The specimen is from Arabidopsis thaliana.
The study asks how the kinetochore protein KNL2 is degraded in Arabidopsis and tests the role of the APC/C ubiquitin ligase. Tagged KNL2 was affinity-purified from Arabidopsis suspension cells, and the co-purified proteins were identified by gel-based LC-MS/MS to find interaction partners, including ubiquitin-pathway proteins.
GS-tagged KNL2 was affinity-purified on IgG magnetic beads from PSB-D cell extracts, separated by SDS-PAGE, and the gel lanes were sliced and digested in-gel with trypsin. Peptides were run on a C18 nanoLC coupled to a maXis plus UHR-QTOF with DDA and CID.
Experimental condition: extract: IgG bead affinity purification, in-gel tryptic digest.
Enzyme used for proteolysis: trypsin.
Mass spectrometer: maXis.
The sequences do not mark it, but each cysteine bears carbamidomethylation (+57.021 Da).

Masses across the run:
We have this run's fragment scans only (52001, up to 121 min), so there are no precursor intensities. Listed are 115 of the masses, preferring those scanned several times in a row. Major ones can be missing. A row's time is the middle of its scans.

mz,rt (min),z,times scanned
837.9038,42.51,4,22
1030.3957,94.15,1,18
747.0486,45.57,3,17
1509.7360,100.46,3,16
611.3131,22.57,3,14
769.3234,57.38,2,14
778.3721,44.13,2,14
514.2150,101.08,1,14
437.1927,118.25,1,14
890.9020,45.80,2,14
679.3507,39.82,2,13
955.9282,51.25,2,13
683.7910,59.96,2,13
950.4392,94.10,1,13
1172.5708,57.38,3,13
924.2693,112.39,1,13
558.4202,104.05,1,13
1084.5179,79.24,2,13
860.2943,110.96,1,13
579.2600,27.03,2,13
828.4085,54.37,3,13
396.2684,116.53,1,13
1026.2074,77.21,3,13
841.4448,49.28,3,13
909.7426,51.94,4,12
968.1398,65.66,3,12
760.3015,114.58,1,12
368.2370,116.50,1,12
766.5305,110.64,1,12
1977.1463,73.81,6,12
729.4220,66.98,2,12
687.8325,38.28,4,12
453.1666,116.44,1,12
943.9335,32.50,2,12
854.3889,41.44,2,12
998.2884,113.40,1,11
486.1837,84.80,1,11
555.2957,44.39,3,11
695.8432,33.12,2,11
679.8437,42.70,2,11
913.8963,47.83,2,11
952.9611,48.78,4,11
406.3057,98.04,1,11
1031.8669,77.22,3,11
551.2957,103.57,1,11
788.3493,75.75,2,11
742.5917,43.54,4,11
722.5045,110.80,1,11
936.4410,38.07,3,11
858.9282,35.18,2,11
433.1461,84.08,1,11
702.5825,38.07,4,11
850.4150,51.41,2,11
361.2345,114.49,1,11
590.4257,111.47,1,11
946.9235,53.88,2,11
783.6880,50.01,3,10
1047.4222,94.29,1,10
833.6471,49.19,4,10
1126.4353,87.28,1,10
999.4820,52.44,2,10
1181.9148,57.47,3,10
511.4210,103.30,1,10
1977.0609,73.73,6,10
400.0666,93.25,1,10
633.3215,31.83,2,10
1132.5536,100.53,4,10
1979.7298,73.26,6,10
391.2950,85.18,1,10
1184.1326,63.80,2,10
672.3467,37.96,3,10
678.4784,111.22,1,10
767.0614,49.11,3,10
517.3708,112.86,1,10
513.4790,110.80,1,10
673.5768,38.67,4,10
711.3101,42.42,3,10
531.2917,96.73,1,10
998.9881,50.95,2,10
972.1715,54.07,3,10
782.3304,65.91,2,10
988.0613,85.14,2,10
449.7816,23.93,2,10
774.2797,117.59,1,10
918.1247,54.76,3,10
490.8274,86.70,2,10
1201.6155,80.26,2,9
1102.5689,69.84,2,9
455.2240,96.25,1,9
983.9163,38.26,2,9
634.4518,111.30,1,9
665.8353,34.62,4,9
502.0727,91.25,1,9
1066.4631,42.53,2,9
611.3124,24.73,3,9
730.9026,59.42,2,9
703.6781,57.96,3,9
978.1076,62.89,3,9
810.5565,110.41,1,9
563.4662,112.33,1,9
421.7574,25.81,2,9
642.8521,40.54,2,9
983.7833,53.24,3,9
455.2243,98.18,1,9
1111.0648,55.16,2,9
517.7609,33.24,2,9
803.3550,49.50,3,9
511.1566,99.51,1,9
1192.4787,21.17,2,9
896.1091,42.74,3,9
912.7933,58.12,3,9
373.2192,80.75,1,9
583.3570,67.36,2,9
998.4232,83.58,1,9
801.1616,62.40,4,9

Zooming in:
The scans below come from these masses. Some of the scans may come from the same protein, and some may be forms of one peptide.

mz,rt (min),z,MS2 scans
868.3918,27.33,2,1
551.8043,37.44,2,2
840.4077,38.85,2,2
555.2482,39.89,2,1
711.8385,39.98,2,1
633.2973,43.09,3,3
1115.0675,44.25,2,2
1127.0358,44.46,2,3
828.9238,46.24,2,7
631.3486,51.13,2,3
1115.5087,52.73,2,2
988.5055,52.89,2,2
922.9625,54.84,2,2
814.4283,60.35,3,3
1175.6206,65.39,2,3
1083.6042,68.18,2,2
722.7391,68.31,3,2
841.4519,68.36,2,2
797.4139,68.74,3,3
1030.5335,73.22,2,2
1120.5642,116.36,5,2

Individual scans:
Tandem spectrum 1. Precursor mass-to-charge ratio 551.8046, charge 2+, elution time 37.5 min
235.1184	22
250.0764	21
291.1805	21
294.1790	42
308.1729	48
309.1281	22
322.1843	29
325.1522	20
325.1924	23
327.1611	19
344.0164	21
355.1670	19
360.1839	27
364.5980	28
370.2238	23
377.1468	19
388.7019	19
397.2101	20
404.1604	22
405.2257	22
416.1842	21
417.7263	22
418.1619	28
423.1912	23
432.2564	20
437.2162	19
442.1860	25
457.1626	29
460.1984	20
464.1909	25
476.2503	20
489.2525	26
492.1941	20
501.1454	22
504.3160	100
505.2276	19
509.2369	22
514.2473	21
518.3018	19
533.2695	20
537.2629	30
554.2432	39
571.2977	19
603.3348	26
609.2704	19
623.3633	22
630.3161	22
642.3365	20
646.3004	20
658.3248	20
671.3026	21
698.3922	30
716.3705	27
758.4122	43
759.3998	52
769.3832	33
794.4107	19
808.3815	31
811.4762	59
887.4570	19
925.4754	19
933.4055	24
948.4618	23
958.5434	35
Labelled peaks:
294.1790,y2
504.3160,y4
698.3922,y6
811.4762,y7
958.5434,y8
Plausible peptides:
1. GSFLGHPIFK 99%

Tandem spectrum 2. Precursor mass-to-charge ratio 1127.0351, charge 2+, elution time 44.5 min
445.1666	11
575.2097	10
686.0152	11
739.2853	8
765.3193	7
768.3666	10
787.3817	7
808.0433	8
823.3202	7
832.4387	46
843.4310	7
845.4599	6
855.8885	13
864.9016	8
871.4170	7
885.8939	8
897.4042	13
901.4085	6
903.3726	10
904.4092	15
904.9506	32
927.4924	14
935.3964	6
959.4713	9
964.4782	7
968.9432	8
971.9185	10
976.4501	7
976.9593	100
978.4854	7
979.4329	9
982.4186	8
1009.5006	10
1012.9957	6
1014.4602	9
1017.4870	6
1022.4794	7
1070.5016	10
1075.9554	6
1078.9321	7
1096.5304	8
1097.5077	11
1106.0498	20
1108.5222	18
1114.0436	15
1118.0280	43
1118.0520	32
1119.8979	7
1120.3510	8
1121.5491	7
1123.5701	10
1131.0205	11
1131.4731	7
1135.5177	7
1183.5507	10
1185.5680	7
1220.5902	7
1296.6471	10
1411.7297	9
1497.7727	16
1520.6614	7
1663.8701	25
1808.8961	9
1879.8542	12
Labelled peaks:
1009.5006,y9
1096.5304,y10
1183.5507,y11
1296.6471,y12
1808.8961,y17
904.9506,y17++
445.1666,b4
1070.5016,b10
1879.8542,b18
1118.0280,prec-H2O++
Plausible peptides:
1. DNNTPSQSIISSSTSTMQNLK 90%

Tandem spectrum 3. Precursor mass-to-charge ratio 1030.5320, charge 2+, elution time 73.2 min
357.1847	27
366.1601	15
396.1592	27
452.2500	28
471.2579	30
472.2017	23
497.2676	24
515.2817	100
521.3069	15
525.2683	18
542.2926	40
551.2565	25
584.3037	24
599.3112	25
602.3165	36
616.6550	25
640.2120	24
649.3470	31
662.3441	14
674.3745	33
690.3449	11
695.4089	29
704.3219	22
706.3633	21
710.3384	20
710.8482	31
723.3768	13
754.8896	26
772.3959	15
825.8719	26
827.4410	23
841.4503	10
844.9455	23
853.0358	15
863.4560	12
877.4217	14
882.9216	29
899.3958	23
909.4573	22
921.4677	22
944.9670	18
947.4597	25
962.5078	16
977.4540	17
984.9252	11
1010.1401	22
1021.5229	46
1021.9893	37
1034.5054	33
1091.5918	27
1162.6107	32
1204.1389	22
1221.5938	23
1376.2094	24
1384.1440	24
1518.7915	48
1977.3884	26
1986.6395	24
Labelled peaks:
521.3069,y4
863.4560,y8
1091.5918,y10
1162.6107,y11
1518.7915,y15
542.2926,b5
599.3112,b6
827.4410,b8
525.2683,b5-NH3
1021.5229,prec-H2O++
Plausible peptides:
1. VSNQIGLDAAVEAAAEFLNK 90%

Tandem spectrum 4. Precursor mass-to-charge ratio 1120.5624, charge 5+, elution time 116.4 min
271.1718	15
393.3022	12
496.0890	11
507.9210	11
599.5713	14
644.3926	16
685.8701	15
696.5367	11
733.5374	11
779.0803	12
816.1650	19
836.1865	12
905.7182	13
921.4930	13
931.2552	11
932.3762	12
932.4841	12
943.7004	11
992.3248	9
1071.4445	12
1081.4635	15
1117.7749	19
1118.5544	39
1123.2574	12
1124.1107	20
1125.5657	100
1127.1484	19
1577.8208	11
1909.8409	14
Labelled peaks: nothing assigned
Plausible peptides: unknown

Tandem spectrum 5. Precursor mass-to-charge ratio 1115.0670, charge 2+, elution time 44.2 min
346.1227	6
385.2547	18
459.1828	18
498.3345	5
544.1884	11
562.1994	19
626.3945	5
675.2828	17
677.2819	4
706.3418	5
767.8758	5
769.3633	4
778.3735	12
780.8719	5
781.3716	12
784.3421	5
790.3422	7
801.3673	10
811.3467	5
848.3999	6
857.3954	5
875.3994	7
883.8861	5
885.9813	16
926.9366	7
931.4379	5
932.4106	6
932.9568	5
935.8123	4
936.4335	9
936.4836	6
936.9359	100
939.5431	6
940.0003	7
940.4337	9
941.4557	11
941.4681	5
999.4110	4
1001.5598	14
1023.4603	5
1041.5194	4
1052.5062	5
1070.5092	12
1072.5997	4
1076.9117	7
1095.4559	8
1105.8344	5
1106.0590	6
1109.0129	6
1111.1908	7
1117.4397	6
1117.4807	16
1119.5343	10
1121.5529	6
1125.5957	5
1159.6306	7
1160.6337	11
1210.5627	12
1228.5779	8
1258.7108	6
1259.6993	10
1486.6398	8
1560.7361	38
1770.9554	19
Labelled peaks:
1001.5598,y9
1072.5997,y10
1159.6306,y11
1770.9554,y17
885.9813,y17++
459.1828,b4
1070.5092,b10
1228.5779,b12
1052.5062,b10-H2O
1210.5627,b12-H2O
1106.0590,prec-H2O++
Plausible peptides:
1. DNQTPTQSVVSAPTSTLQNLK 90%

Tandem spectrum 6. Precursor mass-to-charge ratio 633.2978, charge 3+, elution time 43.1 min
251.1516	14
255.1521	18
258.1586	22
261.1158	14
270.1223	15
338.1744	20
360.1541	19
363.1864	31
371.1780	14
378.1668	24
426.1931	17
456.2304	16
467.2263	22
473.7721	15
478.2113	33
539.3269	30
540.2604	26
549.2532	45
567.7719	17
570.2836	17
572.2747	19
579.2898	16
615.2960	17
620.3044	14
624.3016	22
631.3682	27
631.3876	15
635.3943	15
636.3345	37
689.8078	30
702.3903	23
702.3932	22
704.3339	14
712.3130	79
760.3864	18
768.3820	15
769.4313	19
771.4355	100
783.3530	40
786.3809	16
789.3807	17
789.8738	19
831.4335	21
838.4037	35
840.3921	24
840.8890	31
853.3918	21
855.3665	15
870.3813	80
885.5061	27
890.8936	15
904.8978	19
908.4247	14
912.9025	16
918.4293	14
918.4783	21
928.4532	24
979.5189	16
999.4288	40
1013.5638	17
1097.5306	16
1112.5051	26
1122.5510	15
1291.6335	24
Labelled peaks:
363.1864,y3
478.2113,y4
549.2532,y5
712.3130,y6
783.3530,y7
870.3813,y8
999.4288,y9
1112.5051,y10
689.8078,y12++
789.8738,y14++
840.3921,y15++
786.3809,b7
1097.5306,b10-H2O
467.2263,int SLHE
840.8890,y15++ isotope
Plausible peptides:
1. AFTSLHELESAYADSEK 99%

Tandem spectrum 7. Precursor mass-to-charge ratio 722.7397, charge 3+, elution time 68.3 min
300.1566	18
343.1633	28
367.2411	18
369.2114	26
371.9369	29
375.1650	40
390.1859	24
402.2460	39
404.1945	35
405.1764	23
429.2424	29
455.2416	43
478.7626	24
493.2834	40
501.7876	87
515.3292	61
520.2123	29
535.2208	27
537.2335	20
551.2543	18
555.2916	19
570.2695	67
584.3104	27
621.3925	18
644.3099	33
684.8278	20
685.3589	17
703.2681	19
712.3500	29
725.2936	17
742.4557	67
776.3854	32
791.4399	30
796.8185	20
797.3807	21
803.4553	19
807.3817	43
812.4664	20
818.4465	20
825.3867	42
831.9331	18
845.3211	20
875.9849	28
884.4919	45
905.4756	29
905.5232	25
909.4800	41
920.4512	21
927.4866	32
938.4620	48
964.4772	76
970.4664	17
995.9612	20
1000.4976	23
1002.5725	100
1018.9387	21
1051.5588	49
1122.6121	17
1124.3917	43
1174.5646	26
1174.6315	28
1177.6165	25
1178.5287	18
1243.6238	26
Labelled peaks:
402.2460,y3
515.3292,y4
742.4557,y6
905.5232,y7
1002.5725,y8
501.7876,y8++
1051.5588,b10
300.1566,int TPT
369.2114,int PTGI
375.1650,int PYN
570.2695,int PAWNT
Plausible peptides:
1. LLPAWNTPTGIPYNIINLR 90%

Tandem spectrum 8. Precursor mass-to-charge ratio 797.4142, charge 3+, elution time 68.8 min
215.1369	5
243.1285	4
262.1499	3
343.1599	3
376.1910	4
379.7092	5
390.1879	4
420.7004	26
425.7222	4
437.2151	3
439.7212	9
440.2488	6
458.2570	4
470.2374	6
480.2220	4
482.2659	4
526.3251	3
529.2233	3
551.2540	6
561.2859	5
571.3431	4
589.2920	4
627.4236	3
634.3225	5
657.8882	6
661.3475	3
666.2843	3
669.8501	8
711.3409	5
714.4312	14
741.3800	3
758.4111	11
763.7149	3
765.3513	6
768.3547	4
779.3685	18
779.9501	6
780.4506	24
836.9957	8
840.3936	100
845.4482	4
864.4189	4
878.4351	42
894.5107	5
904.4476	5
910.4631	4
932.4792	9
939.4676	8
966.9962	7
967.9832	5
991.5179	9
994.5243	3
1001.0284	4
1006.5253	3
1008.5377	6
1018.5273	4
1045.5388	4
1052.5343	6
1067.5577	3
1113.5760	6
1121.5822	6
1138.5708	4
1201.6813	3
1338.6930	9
Labelled peaks:
262.1499,y2
840.3936,y8
420.7004,y8++
939.4676,y9
470.2374,y9++
1052.5343,y10
910.4631,y17++
966.9962,y18++
215.1369,b2
458.2570,b5
571.3431,b6
1338.6930,b13
741.3800,y14-NH3++
440.2488,b5-H2O
Plausible peptides:
1. LTGSVLSSFLDFALVPGSEAHSR 90%

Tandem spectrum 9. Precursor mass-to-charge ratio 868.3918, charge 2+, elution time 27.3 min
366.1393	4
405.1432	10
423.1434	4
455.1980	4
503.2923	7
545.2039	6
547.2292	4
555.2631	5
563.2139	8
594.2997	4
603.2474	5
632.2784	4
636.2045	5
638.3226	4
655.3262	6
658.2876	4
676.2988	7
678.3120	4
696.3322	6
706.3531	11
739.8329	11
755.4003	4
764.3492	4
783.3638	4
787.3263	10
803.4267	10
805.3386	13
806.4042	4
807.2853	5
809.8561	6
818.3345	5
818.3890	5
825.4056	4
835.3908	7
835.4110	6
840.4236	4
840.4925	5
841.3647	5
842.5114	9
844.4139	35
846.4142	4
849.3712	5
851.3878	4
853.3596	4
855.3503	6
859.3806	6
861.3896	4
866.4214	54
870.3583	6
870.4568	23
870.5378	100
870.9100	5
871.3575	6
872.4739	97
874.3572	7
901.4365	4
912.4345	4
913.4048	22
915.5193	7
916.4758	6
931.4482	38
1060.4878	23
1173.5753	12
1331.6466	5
Labelled peaks:
503.2923,y4
844.4139,y7
931.4482,y8
1060.4878,y9
1173.5753,y10
1331.6466,y12
405.1432,b4
563.2139,b6
676.2988,b7
805.3386,b8
545.2039,b6-H2O
658.2876,b7-H2O
787.3263,b8-H2O
874.3572,b9-H2O
859.3806,prec-H2O++
Plausible peptides:
1. AGEM[Oxidation]GTLESPEDQSIR 90%

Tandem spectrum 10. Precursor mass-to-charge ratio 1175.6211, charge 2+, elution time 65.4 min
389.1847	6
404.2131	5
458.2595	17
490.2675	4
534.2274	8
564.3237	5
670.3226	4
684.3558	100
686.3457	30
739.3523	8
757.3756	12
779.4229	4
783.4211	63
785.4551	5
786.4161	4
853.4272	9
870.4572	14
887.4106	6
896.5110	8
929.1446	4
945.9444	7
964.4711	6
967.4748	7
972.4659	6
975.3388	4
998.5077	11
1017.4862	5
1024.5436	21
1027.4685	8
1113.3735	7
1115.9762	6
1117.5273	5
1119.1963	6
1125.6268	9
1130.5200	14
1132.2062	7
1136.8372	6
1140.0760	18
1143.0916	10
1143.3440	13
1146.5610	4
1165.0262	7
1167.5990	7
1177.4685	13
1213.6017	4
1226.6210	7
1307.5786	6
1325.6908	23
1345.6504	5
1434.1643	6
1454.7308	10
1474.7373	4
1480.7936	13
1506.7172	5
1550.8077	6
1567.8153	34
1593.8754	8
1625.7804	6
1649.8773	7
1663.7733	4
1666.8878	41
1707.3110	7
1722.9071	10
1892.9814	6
Labelled peaks:
458.2595,y4
684.3558,y6
783.4211,y7
896.5110,y8
1480.7936,y13
1593.8754,y14
1722.9071,y15
757.3756,b7
870.4572,b8
998.5077,b9
1226.6210,b11
1325.6908,b12
1454.7308,b13
1567.8153,b14
1666.8878,b15
1892.9814,b17
739.3523,b7-H2O
853.4272,b8-NH3
1550.8077,b14-NH3
1649.8773,b15-NH3
Plausible peptides:
1. IANETVELQDLVEIVPEPVDK 99%

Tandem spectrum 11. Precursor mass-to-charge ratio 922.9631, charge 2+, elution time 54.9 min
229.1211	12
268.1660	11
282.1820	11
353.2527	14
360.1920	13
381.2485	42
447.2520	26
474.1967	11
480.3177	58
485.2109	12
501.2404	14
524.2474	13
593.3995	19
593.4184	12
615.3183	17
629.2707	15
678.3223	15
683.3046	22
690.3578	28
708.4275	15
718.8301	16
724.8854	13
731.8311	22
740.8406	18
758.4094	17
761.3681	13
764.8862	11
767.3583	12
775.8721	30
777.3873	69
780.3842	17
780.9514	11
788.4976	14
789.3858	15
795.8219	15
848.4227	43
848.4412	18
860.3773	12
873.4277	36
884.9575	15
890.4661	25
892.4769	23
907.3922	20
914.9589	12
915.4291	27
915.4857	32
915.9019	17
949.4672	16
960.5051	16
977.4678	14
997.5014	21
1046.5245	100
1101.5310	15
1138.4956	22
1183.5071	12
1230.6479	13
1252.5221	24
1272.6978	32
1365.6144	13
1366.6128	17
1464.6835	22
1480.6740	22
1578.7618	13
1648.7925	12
Labelled peaks:
524.2474,y4
848.4227,y7
977.4678,y8
1252.5221,y10
1365.6144,y11
683.3046,y11++
1464.6835,y12
789.3858,y13++
1648.7925,y14
873.4277,y15++
268.1660,b3
381.2485,b4
480.3177,b5
593.3995,b6
708.4275,b7
997.5014,b9
780.3842,y13-H2O++
353.2527,a4
282.1820,int PAL
1366.6128,y11 isotope
Plausible peptides:
1. VPALVLDCEPNIDFSR 99%

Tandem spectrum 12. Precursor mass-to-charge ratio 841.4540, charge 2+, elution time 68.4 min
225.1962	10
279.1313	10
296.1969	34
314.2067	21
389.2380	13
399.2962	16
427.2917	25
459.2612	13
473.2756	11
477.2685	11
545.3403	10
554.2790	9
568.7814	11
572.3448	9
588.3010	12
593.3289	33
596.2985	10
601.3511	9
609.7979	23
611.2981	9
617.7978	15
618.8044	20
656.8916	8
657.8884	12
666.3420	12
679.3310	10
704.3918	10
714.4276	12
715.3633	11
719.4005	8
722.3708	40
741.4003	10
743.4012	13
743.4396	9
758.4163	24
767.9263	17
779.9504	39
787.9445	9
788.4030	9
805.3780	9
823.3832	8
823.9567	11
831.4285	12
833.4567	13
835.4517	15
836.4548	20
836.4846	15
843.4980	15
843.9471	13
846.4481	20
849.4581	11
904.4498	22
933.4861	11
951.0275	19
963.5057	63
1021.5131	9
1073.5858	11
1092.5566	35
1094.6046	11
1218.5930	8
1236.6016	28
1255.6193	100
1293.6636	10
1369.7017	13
Labelled peaks:
389.2380,y3
593.3289,y5
722.3708,y6
835.4517,y7
963.5057,y8
1092.5566,y9
1255.6193,y10
741.4003,y12++
314.2067,b3
427.2917,b4
719.4005,b6
1293.6636,b11
296.1969,b3-H2O
572.3448,b5-H2O
399.2962,a4
477.2685,int SILY
Plausible peptides:
1. LSILYEQIEGFLEK 99%

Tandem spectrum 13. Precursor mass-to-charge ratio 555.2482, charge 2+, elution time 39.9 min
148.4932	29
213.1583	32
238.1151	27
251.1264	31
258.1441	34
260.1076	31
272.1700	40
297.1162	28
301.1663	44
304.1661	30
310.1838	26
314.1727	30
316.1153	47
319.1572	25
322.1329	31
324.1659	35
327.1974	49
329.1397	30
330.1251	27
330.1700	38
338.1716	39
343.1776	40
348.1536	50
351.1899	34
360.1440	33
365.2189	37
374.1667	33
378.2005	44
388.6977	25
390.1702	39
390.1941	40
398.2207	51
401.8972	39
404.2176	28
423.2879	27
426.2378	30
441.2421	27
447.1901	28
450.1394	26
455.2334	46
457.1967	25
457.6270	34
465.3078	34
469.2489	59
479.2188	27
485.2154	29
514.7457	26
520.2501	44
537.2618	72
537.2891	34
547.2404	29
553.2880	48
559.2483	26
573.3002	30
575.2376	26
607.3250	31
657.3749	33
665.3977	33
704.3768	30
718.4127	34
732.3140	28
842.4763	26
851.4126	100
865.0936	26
Labelled peaks: nothing assigned
Plausible peptides: no confident match

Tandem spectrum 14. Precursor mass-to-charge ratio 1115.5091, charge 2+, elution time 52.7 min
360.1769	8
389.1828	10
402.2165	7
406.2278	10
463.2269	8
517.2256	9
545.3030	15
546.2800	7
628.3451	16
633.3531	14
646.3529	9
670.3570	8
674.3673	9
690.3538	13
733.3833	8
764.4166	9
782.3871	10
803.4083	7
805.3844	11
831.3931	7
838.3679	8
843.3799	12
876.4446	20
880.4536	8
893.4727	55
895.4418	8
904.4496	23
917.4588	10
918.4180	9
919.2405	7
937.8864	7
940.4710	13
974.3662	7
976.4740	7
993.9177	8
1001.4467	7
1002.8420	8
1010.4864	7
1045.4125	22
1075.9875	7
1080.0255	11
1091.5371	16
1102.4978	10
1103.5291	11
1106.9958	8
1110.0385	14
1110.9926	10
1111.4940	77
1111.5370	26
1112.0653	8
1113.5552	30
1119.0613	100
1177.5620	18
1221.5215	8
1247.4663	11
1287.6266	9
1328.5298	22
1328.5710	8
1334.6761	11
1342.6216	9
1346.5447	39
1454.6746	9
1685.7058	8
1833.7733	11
Labelled peaks:
545.3030,y5
646.3529,y6
733.3833,y7
880.4536,y8
1001.4467,y18++
1221.5215,b11
1685.7058,b15
628.3451,y6-H2O
1106.9958,prec-NH3++
Plausible peptides:
1. LDSSEEIDNFAEFSTPSSVR 90%

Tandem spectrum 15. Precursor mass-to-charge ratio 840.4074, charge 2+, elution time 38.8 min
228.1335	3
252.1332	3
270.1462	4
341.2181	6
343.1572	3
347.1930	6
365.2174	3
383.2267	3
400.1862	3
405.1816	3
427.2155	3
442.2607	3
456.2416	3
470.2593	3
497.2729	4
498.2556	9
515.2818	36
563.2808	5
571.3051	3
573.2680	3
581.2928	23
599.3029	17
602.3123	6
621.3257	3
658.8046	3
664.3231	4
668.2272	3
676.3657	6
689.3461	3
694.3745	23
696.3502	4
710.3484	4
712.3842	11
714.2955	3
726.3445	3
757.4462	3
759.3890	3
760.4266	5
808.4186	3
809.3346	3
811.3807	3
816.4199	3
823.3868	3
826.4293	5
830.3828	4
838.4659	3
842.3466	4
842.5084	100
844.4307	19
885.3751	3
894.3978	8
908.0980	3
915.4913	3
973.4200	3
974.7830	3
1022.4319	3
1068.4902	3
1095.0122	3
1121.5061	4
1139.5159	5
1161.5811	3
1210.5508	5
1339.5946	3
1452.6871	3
Labelled peaks:
696.3502,y5
811.3807,y6
1068.4902,y8
1139.5159,y9
1210.5508,y10
1339.5946,y11
1452.6871,y12
228.1335,b2
341.2181,b3
470.2593,b4
515.2818,y4-H2O
1121.5061,y9-H2O
Plausible peptides:
1. NLIEAAEQDYEKEK 99%

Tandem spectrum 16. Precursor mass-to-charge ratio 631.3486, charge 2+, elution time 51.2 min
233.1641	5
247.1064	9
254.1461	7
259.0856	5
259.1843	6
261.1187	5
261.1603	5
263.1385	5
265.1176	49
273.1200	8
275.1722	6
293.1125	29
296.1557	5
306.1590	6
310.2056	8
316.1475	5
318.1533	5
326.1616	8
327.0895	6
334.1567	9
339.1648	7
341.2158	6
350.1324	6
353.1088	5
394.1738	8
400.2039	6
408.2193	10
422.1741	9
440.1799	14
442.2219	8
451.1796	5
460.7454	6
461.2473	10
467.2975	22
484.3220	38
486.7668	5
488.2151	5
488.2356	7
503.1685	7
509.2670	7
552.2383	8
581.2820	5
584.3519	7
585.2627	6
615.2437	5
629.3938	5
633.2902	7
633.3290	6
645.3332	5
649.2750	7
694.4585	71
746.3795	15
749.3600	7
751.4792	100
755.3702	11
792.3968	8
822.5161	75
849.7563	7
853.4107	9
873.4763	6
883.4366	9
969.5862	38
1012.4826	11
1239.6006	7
Labelled peaks:
484.3220,y4
694.4585,y6
751.4792,y7
822.5161,y8
969.5862,y9
293.1125,b2
440.1799,b3
467.2975,y4-NH3
422.1741,b3-H2O
265.1176,a2
Plausible peptides:
1. EYFAGPLPLVR 99%

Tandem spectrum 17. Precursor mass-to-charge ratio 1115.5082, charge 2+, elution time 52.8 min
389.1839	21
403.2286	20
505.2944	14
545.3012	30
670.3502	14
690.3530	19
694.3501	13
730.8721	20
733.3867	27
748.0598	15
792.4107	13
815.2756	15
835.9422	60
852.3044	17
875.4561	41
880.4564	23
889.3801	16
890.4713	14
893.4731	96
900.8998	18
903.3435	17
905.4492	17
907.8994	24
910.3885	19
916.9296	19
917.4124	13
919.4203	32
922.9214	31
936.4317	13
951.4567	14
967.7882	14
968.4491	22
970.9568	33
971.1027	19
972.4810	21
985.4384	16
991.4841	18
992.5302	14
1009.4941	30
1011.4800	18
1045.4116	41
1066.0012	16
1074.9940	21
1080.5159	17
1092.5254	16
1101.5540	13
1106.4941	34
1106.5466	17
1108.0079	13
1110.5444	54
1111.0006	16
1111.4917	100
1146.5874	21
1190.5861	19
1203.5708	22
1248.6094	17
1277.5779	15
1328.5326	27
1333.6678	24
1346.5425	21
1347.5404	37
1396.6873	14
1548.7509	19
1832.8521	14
The same precursor as scan 14 and at about the same time. Recurring here: that scan's y5, y7 and y8.
Labelled peaks:
545.3012,y5
733.3867,y7
880.4564,y8
1009.4941,y9
1080.5159,y10
889.3801,b8
991.4841,y9-H2O
1106.4941,prec-H2O++
Plausible peptides:
1. LDSSEEIDNFAEFSTPSSVR 90%

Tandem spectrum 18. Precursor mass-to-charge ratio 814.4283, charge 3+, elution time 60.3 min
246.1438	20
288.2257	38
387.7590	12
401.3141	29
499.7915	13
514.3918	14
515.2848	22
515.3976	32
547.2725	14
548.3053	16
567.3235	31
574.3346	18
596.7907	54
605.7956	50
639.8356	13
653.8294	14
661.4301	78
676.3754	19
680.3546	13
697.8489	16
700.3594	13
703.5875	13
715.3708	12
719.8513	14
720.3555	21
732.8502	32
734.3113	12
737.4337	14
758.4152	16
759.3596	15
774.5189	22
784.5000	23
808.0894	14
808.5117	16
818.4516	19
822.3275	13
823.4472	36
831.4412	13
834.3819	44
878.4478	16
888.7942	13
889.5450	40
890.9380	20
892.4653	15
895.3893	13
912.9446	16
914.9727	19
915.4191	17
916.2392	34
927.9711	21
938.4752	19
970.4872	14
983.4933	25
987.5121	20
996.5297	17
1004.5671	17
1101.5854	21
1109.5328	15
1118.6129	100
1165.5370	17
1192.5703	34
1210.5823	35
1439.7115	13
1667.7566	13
Labelled peaks:
661.4301,y6
774.5189,y7
387.7590,y7++
970.4872,y17++
1667.7566,b15
834.3819,b15++
890.9380,b16++
Plausible peptides:
1. TTIVSIGNCEERGYSIVTVKSK 60%

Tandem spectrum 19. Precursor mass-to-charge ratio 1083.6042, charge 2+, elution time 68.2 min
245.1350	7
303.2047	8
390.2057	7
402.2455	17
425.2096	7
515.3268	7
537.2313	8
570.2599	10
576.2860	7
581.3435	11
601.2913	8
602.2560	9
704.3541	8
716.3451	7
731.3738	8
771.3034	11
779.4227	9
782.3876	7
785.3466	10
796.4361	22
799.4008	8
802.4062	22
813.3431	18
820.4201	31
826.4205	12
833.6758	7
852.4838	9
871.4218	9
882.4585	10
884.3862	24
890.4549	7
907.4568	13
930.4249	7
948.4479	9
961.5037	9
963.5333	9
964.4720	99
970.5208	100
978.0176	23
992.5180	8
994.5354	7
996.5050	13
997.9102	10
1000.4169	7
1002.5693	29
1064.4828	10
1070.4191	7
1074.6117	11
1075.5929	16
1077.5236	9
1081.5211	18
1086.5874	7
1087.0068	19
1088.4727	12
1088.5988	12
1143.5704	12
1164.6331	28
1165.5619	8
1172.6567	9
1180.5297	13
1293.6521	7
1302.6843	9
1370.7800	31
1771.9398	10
Same neutral mass as scan 7, in a different charge state and at about the same time. Recurring here: that scan's y3, y4 and y8.
Labelled peaks:
402.2455,y3
515.3268,y4
1002.5693,y8
1172.6567,y10
1370.7800,y12
1771.9398,y15
970.5208,y17++
581.3435,b5
796.4361,b7
994.5354,b9
1164.6331,b11
961.5037,y17-H2O++
1074.6117,prec-H2O++
Plausible peptides:
1. LLPAWNTPTGIPYNIINLR 90%

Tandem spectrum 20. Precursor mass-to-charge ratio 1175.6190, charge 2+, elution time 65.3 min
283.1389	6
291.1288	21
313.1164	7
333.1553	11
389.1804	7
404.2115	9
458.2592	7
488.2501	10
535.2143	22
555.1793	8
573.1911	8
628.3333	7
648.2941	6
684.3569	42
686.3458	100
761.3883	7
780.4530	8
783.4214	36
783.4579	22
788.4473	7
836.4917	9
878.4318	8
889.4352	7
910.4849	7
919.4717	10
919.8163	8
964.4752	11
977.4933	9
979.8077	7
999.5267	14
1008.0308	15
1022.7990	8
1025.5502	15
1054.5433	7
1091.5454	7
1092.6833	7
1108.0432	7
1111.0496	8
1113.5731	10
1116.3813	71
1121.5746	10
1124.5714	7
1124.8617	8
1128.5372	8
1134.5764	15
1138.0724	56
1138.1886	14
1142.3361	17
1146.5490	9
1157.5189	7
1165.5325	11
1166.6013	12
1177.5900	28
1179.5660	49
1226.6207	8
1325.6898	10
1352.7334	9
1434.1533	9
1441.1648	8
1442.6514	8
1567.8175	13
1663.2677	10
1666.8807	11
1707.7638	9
Same precursor as scan 10 and at about the same time. Shared peaks include scan 10's b11, b12, b14, b15, y4, y6 and y7.
Labelled peaks:
458.2592,y4
684.3569,y6
783.4214,y7
1025.5502,y9
1352.7334,y12
628.3333,b6
1226.6207,b11
1325.6898,b12
1567.8175,b14
1666.8807,b15
1166.6013,prec-H2O++
Plausible peptides:
1. IANETVELQDLVEIVPEPVDK 90%

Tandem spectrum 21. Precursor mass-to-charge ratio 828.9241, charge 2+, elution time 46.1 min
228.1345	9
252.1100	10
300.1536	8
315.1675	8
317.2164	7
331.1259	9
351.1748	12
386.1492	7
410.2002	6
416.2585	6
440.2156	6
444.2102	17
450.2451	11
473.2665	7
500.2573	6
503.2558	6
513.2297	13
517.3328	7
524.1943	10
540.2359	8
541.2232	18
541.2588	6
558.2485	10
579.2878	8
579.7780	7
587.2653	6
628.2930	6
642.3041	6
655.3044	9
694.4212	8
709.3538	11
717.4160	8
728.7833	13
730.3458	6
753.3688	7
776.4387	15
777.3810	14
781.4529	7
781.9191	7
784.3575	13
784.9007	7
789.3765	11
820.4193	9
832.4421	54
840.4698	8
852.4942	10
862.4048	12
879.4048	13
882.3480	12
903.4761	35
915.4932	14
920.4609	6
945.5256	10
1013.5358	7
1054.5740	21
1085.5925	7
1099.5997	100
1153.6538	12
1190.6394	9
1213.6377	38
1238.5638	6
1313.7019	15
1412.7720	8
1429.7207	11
Labelled peaks:
317.2164,y3
517.3328,y5
717.4160,y7
832.4421,y8
903.4761,y9
1099.5997,y11
1213.6377,y12
1429.7207,y14
228.1345,b2
315.1675,b3
444.2102,b4
558.2485,b5
655.3044,b6
540.2359,b5-H2O
541.2232,b5-NH3
820.4193,prec-NH3++
331.1259,int NSE
440.2156,int ENPV
Plausible peptides:
1. LNSENPVADAESIVAK 99%

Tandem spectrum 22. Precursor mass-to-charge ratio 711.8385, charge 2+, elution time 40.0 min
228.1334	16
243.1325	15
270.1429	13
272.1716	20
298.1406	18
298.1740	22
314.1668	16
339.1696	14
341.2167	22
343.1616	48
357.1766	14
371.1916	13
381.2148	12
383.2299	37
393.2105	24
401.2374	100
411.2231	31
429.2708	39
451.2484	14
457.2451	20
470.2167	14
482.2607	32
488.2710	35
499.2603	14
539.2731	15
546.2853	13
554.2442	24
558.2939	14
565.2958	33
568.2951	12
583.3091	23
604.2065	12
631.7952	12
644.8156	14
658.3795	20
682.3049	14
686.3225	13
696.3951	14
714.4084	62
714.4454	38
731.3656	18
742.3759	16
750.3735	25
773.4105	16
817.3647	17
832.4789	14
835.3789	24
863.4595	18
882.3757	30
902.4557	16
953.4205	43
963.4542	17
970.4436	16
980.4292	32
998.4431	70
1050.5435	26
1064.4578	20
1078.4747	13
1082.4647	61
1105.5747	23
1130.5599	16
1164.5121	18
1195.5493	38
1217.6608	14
Against scan 15, the neutral mass is about 257.14 Da lighter. The peaks in common include that scan's b2 and b3. Moved by the same mass: that scan's y6 to 554.2442 (y4 here), y9 to 882.3757 (y7 here), y10 to 953.4205 (y8 here), y11 to 1082.4647 (y9 here), y12 to 1195.5493 (y10 here).
Labelled peaks:
554.2442,y4
682.3049,y5
882.3757,y7
953.4205,y8
1082.4647,y9
1195.5493,y10
228.1334,b2
341.2167,b3
1064.4578,y9-H2O
Plausible peptides:
1. NLIEAAEQDYEK 99%

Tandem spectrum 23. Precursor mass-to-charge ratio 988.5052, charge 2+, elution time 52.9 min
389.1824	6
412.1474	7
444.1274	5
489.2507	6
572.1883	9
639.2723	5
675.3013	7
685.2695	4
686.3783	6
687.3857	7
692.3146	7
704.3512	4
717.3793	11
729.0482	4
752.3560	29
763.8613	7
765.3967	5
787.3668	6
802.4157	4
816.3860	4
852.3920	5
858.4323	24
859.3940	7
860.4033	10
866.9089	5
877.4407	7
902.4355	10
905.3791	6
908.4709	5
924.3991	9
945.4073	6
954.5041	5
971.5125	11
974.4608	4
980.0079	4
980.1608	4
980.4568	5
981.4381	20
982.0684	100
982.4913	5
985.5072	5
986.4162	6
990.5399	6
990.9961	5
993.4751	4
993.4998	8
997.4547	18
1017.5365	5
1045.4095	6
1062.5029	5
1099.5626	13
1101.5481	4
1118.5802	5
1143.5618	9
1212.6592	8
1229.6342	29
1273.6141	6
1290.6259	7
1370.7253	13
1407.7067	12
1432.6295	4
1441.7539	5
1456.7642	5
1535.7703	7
Labelled peaks:
686.3783,y6
858.4323,y8
971.5125,y9
1099.5626,y10
1212.6592,y11
1370.7253,y13
1441.7539,y14
877.4407,b9
1118.5802,b11
1290.6259,b13
954.5041,y9-NH3
675.3013,b7-H2O
860.4033,b9-NH3
1101.5481,b11-NH3
1273.6141,b13-NH3
980.0079,prec-NH3++
Plausible peptides:
1. ANTTFASAIQIGDPVSIDR 90%

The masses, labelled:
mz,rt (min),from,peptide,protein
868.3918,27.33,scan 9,AGEM[Oxidation]GTLESPEDQSIR,At2g29580
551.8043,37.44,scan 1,GSFLGHPIFK,SAC7
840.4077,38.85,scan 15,NLIEAAEQDYEKEK,CPN60B3
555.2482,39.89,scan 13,unassigned,-
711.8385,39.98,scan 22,NLIEAAEQDYEK,CPN60B3
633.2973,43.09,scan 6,AFTSLHELESAYADSEK,At1g26460
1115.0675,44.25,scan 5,DNQTPTQSVVSAPTSTLQNLK,RPN3B
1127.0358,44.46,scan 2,DNNTPSQSIISSSTSTMQNLK,RPN3A
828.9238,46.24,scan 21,LNSENPVADAESIVAK,RPN3A
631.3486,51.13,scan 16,EYFAGPLPLVR,Uncharacterized protein (A0A178V8C7)
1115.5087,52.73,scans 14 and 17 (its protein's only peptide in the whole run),LDSSEEIDNFAEFSTPSSVR,VOZ2 (rests on one peptide)
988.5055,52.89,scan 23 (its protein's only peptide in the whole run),ANTTFASAIQIGDPVSIDR,TS2 (rests on one peptide)
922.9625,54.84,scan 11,VPALVLDCEPNIDFSR,Deoxynucleoside kinase domain-containing protein (A0A654ENJ6)
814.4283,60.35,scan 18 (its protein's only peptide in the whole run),TTIVSIGNCEERGYSIVTVKSK (uncertain),"ACR2, if the peptide is right (rests on one peptide)"
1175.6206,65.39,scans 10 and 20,IANETVELQDLVEIVPEPVDK,Deoxynucleoside kinase domain-containing protein (A0A654ENJ6)
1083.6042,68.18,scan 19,LLPAWNTPTGIPYNIINLR,MNS1
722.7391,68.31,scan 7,LLPAWNTPTGIPYNIINLR,MNS1
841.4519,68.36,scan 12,LSILYEQIEGFLEK,SAC7
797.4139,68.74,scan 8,LTGSVLSSFLDFALVPGSEAHSR,RPN3A
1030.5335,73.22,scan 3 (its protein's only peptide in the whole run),VSNQIGLDAAVEAAAEFLNK,PDC2 (rests on one peptide)
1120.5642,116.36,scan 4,unassigned,-

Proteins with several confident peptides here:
- Scans 1 and 12: 2 peptides of Phosphoinositide phosphatase SAC7 (SAC7, Q9C5G5). These scans cover residues 90-99 and 359-372 of its 597 residues.
- Scans 2, 8 and 21: 3 peptides of 26S proteasome non-ATPase regulatory subunit 3 homolog A (RPN3A, Q9LNU4). These scans cover residues 9-29, 61-83 and 381-396 of its 488 residues.
- Scans 10, 11 and 20: 2 peptides of Deoxynucleoside kinase domain-containing protein (AN1_LOCUS6234, A0A654ENJ6). These scans cover residues 285-305 and 492-507 of its 580 residues.
- Scans 15 and 22: 2 peptides of Chaperonin 60 subunit beta 3, chloroplastic (CPN60B3, C0Z361). These scans cover residues 401-414 of its 597 residues.